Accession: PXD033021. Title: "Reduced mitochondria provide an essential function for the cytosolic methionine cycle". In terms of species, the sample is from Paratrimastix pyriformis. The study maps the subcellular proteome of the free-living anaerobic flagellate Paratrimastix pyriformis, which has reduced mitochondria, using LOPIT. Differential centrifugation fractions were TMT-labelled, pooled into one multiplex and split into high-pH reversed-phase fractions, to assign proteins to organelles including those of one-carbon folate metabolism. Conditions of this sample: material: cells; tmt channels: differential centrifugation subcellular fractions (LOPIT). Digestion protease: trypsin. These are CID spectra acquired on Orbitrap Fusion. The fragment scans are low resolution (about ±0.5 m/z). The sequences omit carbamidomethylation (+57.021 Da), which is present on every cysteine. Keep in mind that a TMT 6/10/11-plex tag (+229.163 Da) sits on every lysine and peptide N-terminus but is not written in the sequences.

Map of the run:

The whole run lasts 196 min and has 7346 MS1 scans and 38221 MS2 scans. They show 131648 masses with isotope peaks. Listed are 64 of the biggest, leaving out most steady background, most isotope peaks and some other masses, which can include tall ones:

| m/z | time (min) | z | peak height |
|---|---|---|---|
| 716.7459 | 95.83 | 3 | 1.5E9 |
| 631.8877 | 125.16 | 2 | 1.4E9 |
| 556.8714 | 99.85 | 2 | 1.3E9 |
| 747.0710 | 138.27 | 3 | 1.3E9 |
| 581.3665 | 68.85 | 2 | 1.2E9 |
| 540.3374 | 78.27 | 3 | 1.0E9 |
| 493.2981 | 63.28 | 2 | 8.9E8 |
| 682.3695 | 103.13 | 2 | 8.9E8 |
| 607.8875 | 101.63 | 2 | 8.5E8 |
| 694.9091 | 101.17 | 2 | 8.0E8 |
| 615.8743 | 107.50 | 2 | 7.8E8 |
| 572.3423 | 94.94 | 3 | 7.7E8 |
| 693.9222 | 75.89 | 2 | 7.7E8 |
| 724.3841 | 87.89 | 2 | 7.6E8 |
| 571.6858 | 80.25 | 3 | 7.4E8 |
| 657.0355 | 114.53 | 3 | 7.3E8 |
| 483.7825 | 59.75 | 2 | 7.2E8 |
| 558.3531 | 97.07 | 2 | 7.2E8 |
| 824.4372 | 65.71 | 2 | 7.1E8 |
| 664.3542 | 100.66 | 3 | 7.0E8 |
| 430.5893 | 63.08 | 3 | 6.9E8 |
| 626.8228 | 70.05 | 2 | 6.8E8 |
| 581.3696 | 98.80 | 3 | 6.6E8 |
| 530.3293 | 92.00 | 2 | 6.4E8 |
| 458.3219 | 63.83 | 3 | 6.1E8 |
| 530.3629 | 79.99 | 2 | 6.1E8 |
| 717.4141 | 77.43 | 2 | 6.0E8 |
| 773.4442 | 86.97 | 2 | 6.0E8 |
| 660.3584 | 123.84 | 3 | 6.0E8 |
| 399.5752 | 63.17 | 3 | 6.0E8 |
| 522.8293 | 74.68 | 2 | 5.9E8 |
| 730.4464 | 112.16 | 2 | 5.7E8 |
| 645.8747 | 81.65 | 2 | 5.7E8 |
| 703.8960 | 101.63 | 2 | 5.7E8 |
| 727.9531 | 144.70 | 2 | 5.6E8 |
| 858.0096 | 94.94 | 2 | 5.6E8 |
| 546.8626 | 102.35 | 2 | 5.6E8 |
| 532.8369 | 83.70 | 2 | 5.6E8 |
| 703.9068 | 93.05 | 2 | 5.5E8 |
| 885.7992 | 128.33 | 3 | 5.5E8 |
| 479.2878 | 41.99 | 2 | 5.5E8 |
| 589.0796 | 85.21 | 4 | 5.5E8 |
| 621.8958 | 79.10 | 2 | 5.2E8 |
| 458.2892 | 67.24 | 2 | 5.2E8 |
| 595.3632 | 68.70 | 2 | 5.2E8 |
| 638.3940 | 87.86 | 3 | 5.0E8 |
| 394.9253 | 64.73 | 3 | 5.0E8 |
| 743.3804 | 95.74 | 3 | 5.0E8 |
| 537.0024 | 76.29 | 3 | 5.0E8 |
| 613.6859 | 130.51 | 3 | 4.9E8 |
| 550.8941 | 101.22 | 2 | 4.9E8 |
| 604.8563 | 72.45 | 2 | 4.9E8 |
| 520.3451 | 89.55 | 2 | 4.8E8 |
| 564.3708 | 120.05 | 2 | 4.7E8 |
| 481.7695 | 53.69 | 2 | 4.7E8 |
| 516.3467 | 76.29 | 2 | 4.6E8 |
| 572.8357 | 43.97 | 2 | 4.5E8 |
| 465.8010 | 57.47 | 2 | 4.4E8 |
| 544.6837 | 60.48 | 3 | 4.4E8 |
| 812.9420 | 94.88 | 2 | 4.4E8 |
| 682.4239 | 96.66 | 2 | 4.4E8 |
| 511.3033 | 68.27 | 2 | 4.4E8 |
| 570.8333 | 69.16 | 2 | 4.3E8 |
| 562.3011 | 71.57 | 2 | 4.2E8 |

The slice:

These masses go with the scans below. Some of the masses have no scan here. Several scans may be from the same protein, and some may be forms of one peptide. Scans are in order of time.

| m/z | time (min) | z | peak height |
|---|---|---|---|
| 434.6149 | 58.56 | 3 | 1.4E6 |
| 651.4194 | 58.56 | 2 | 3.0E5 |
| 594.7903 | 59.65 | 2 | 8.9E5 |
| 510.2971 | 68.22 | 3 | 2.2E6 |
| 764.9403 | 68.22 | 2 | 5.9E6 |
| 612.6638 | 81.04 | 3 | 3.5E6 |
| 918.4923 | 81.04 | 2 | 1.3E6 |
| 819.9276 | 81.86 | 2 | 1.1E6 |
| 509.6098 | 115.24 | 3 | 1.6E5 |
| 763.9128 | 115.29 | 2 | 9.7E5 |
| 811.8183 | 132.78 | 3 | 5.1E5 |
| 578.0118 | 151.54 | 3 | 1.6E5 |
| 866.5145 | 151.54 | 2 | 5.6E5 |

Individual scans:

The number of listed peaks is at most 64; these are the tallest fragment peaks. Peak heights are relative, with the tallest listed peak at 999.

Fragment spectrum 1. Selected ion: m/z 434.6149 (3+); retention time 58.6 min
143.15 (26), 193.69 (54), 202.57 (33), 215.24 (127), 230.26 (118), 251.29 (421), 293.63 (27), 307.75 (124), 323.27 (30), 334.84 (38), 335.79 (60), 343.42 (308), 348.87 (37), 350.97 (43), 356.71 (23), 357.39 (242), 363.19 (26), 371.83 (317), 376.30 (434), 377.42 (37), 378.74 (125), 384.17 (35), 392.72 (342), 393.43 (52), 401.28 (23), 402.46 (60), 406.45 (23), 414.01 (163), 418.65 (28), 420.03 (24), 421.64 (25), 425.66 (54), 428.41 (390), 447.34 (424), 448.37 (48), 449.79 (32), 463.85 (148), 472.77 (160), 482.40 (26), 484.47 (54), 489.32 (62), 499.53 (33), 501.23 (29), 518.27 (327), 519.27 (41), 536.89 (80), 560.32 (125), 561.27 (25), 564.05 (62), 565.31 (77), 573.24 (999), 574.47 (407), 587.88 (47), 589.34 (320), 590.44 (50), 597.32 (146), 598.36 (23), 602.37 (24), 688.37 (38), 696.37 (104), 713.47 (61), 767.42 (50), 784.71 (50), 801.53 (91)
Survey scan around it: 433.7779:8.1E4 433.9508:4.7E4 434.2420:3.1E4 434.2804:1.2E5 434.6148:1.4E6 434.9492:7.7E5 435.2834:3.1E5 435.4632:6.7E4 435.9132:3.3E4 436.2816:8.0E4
Matched peaks: 376.30 y1, 447.34 y2, 251.29 b2^2, 428.41 b6^2, 392.72 b5^2, 518.27 y3, 589.34 y4, 357.39 b4^2, 463.85 b7^2, 597.32 b3-NH3, 307.75 b3^2, 696.37 b4-NH3, 801.53 y6, 713.47 b4, 590.44 y4+i, 448.37 y2+i, 519.27 y3+i, 688.37 y5, 377.42 y1+i, 598.36 b3-NH3+i, 401.28 y6^2
Peptide: RDLVAAAK (prob. 0.99)
Source protein: peptidylprolyl isomerase (PAPYR_3706, A0ABQ8UNC5)

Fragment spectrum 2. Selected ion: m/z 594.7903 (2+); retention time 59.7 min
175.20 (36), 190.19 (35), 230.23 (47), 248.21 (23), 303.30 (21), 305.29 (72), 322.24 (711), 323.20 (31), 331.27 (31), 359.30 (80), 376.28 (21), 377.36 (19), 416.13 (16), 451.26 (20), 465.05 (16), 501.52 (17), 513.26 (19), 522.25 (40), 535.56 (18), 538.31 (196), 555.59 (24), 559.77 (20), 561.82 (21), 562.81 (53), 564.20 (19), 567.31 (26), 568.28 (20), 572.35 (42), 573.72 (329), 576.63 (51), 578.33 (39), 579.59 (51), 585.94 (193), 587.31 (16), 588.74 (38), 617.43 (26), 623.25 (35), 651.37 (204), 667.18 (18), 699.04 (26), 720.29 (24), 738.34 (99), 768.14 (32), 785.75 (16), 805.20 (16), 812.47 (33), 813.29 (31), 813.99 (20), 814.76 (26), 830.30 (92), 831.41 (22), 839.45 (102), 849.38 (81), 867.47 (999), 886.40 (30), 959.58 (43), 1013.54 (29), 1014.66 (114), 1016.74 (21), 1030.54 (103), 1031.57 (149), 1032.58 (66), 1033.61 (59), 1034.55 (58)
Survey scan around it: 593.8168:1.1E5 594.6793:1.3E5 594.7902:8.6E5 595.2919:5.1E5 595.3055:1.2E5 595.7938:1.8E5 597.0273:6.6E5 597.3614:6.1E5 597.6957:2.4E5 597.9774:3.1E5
Matched peaks: 867.47 b5, 322.24 y2, 651.37 b3, 538.31 y4, 585.94 precursor-H2O^2, 1014.66 b6, 839.45 a5, 738.34 b4, 830.30 y6, 849.38 b5-H2O, 359.30 b1, 305.29 y2-NH3, 522.25 b2, 175.20 y1, 812.47 y6-H2O, 331.27 a1, 720.29 b4-H2O, 831.41 y6+i, 451.26 y3
Peptide: EYESEFR (prob. 0.99)
Source protein: CULlin protein 1 (PAPYR_9949, A0ABQ8U736)

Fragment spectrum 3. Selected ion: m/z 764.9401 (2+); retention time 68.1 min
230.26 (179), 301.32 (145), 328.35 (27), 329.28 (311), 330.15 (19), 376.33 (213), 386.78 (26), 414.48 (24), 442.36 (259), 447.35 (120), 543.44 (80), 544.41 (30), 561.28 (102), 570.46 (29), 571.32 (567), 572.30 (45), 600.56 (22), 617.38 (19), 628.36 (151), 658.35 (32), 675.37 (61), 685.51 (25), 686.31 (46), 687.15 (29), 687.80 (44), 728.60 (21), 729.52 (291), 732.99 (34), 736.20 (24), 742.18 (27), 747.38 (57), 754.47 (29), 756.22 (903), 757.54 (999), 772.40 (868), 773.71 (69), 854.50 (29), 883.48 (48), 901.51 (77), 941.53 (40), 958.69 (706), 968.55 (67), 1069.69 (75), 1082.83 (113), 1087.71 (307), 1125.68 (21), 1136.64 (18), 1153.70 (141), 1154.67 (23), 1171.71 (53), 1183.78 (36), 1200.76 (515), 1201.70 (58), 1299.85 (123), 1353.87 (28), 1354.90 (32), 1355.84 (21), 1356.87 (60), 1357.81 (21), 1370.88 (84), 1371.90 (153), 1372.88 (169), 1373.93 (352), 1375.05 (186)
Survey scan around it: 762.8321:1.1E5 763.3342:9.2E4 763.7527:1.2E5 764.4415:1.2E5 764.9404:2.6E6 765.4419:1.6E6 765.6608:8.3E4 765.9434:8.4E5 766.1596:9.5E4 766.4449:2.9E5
Matched peaks: 757.54 b5, 756.22 precursor-H2O^2, 772.40 y5, 958.69 y7, 571.32 b3, 1200.76 y9, 329.28 b1, 1087.71 y8, 729.52 a5, 442.36 b2, 376.33 y1, 628.36 b4, 301.32 a1, 1153.70 b9, 447.35 y2, 1082.83 b8, 561.28 y3, 543.44 a3 or y3-H2O, 901.51 y6, 1069.69 y8-H2O, 968.55 b7, 675.37 y4, 1201.70 y9+i, 883.48 y6-H2O, 572.30 b3+i, 941.53 y7-NH3, 1183.78 y9-NH3, 658.35 y4-NH3, 754.47 y5-H2O, 854.50 b6, 386.78 y5^2, 414.48 a2, 1154.67 b9+i, 600.56 a4, 1125.68 a9, 1136.64 b9-NH3
Peptide: VLEGEPNNAK (prob. 0.99)
Source protein: peptidylprolyl isomerase (PAPYR_3706, A0ABQ8UNC5)

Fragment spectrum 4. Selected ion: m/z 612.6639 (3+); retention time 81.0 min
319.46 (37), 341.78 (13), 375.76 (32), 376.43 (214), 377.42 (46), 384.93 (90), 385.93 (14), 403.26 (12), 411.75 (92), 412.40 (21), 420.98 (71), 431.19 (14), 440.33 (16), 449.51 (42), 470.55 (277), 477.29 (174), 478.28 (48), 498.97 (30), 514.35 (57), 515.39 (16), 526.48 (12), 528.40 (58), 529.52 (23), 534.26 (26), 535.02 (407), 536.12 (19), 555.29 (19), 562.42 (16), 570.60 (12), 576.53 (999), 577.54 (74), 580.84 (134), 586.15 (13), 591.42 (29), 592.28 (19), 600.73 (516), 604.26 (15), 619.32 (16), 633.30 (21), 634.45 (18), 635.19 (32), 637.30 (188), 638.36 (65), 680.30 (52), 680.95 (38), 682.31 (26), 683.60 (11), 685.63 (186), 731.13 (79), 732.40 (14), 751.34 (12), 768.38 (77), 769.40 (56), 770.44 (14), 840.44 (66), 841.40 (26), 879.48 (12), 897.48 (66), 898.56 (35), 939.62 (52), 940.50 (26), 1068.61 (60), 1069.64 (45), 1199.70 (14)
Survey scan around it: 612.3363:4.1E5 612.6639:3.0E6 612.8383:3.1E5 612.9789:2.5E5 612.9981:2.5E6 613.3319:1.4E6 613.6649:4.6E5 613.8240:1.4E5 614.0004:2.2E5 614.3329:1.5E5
Matched peaks: 600.73 b10^2, 535.02 b9^2, 470.55 b8^2, 376.43 y1 or b6-H2O^2, 637.30 y3, 477.29 y2, 411.75 b7-H2O^2, 384.93 y4^2, 768.38 y4, 420.98 b7^2, 840.44 b7, 897.48 y5, 638.36 y3+i, 1068.61 b9, 514.35 b3, 680.30 b11^2, 939.62 b8, 478.28 y2+i, 1069.64 b9+i, 898.56 y5+i, 498.97 y6^2, 591.42 b10-H2O^2, 940.50 b8+i, 841.40 b7+i, 534.26 y7^2, 682.31 b5, 515.39 b3+i
Peptide: VGQPASAVEMCTK (prob. 0.99)
Source protein: peptidylprolyl isomerase (PAPYR_3706, A0ABQ8UNC5)

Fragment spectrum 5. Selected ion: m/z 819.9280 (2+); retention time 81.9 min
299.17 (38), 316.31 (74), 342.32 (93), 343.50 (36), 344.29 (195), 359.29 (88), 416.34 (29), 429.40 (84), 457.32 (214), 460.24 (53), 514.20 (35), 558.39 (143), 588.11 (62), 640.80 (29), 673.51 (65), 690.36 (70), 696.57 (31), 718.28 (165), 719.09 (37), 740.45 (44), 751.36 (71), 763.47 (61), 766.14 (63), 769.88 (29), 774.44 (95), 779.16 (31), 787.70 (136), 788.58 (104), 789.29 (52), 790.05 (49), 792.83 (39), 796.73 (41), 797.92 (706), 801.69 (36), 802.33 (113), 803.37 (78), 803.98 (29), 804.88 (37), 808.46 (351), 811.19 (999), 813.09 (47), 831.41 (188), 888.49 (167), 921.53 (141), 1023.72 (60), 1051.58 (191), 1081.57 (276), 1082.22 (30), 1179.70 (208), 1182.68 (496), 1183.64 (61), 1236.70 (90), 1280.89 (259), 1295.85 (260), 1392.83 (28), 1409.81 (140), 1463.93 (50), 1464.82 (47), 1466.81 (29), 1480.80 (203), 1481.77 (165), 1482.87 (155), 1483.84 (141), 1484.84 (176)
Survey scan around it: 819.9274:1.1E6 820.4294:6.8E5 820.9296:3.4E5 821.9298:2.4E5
Matched peaks: 811.19 precursor-H2O^2, 1182.68 y10, 808.46 y7, 1081.57 y9, 1295.85 y11, 457.32 b2, 1179.70 b8, 344.29 b1, 1051.58 b7, 831.41 b5, 888.49 b6, 718.28 b4, 558.39 b3, 921.53 y8, 342.32 y3-NH3, 359.29 y3, 429.40 a2, 316.31 a1, 751.36 y6, 690.36 a4, 1183.64 y10+i, 460.24 y4, 1464.82 b11, 719.09 b4+i
Peptide: NLTCLGYQTPSR (prob. 0.99)
Source protein: GTP-eEF1A C-terminal domain-containing protein (PAPYR_13541, A0ABQ8UFR9)

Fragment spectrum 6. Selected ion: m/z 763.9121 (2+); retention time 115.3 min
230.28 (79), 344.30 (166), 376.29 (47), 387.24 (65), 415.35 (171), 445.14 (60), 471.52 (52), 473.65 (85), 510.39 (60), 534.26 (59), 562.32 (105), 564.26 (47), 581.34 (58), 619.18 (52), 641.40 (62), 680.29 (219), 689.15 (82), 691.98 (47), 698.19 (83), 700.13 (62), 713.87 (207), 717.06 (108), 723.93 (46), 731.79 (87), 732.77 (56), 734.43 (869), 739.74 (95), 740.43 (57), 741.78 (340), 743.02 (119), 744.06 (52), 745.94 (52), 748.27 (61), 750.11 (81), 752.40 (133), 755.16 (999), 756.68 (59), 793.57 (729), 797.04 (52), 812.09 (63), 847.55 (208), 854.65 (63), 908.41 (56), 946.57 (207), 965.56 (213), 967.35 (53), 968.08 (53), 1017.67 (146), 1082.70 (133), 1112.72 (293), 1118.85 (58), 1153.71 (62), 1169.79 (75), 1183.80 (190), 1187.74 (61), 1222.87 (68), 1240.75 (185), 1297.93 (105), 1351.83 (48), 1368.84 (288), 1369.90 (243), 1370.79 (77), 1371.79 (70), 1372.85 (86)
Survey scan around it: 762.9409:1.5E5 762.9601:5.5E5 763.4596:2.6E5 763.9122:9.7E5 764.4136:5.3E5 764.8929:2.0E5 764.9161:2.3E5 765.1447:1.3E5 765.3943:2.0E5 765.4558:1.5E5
Matched peaks: 755.16 precursor-H2O^2, 734.43 b5, 793.57 y7, 1112.72 y10, 965.56 y9, 847.55 b6, 946.57 b7, 1183.80 y11, 415.35 b2, 344.30 b1, 1017.67 b8, 562.32 b3, 387.24 a2, 1187.74 b10-H2O, 510.39 y4, 534.26 a3, 581.34 y5, 564.26 y5-NH3
Peptide: NAFGDIVATSFR (prob. 0.99)
Source protein: CULlin protein 1 (PAPYR_9949, A0ABQ8U736)

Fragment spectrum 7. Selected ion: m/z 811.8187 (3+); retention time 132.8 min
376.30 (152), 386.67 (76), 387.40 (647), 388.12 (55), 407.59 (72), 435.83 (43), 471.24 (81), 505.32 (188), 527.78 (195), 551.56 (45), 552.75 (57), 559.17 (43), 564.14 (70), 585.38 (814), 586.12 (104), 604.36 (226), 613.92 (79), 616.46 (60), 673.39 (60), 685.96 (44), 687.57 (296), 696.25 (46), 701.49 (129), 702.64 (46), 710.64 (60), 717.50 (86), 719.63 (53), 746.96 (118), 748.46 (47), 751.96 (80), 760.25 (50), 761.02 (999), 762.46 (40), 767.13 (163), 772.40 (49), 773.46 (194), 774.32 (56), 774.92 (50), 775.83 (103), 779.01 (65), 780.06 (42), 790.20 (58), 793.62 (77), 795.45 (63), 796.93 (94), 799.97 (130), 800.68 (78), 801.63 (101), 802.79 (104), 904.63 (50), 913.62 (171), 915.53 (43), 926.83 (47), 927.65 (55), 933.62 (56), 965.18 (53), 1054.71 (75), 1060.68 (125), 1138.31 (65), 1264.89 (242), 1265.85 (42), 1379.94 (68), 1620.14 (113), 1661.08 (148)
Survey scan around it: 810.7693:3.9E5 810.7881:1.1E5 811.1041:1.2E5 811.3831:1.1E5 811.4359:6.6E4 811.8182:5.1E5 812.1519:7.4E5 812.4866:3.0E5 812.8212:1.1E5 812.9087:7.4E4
Matched peaks: 761.02 b10^2, 585.38 b7^2, 387.40 b3^2, 687.57 b9^2, 1264.89 y9, 604.36 y3, 527.78 b6^2, 773.46 b3 or y12-H2O^2, 505.32 y2, 913.62 y6, 376.30 y1, 1661.08 y13, 1060.68 y7, 746.96 y11^2, 801.63 b11-H2O^2, 717.50 y4, 471.24 b5^2, 751.96 b10-H2O^2, 613.92 b8^2, 1054.71 b6, 1379.94 y10, 965.18 b14^2, 435.83 b4^2, 1265.85 y9+i
Peptide: KADPALN[Deamidated]GFFVPLVEK (prob. 0.99)
Source protein: non-specific serine/threonine protein kinase (PAPYR_1020, A0ABQ8UW92)

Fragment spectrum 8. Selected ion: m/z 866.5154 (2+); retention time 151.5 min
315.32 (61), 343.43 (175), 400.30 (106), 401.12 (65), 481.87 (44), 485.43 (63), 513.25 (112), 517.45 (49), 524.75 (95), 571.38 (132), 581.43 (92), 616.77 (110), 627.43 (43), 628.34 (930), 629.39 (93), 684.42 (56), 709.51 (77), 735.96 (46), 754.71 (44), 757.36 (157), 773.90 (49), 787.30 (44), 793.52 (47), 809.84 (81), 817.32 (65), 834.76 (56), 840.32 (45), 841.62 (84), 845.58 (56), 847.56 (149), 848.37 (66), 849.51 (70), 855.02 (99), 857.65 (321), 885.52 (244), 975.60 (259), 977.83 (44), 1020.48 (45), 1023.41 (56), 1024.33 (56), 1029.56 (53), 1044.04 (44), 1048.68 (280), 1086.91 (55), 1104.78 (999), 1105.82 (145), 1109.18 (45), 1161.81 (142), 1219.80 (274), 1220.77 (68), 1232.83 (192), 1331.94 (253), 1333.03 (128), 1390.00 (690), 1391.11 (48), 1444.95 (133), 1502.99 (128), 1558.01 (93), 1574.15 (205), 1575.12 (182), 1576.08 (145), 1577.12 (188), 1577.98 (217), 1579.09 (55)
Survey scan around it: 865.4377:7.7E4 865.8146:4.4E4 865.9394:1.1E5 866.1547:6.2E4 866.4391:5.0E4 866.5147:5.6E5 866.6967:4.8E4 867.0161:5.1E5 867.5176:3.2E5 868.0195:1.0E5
Matched peaks: 1104.78 y9, 628.34 b4, 1390.00 y12, 857.65 precursor-H2O^2, 1048.68 b7, 1219.80 y10, 975.60 y8, 1331.94 b10, 885.52 b6, 1232.83 b9, 343.43 b1, 757.36 b5, 847.56 y7, 1105.82 y9+i, 1161.81 b8, 1444.95 b11, 571.38 y5, 513.25 b3, 400.30 b2, 629.39 b4+i, 1558.01 b12, 1220.77 y10+i, 848.37 y7+i, 485.43 a3, 315.32 a1, 684.42 y6, 1086.91 y9-H2O, 1391.11 y12+i
Peptide: LGLDEQYIAVILR (prob. 0.99)
Source protein: non-specific serine/threonine protein kinase (PAPYR_1020, A0ABQ8UW92)

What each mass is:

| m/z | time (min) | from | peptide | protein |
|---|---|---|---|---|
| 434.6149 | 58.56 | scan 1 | RDLVAAAK | peptidylprolyl isomerase (A0ABQ8UNC5) |
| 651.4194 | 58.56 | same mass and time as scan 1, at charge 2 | RDLVAAAK | peptidylprolyl isomerase (A0ABQ8UNC5) |
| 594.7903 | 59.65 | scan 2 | EYESEFR | CULlin protein 1 (A0ABQ8U736) |
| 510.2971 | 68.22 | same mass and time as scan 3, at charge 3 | VLEGEPNNAK | peptidylprolyl isomerase (A0ABQ8UNC5) |
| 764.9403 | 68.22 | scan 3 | VLEGEPNNAK | peptidylprolyl isomerase (A0ABQ8UNC5) |
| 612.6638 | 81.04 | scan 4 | VGQPASAVEMCTK | peptidylprolyl isomerase (A0ABQ8UNC5) |
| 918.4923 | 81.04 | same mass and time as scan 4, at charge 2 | VGQPASAVEMCTK | peptidylprolyl isomerase (A0ABQ8UNC5) |
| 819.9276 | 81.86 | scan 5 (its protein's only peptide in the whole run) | NLTCLGYQTPSR | GTP-eEF1A C-terminal domain-containing protein (A0ABQ8UFR9) (rests on one peptide) |
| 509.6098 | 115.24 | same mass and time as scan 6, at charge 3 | NAFGDIVATSFR | CULlin protein 1 (A0ABQ8U736) |
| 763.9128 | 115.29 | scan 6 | NAFGDIVATSFR | CULlin protein 1 (A0ABQ8U736) |
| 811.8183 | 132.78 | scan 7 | KADPALN[Deamidated]GFFVPLVEK | non-specific serine/threonine protein kinase (A0ABQ8UW92) |
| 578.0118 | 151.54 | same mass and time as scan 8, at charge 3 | LGLDEQYIAVILR | non-specific serine/threonine protein kinase (A0ABQ8UW92) |
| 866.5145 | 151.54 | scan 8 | LGLDEQYIAVILR | non-specific serine/threonine protein kinase (A0ABQ8UW92) |

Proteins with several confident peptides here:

- Scans 1, 3 and 4: 3 peptides of peptidylprolyl isomerase (PAPYR_3706, A0ABQ8UNC5). These scans cover residues 189-201, 231-240 and 260-267 of its 385 residues.
- Scans 2 and 6: 2 peptides of CULlin protein 1 (PAPYR_9949, A0ABQ8U736). These scans cover residues 13-19 and 357-368 of its 2142 residues.
- Scans 7 and 8: 2 peptides of non-specific serine/threonine protein kinase (PAPYR_1020, A0ABQ8UW92). These scans cover residues 202-214 and 477-492 of its 756 residues.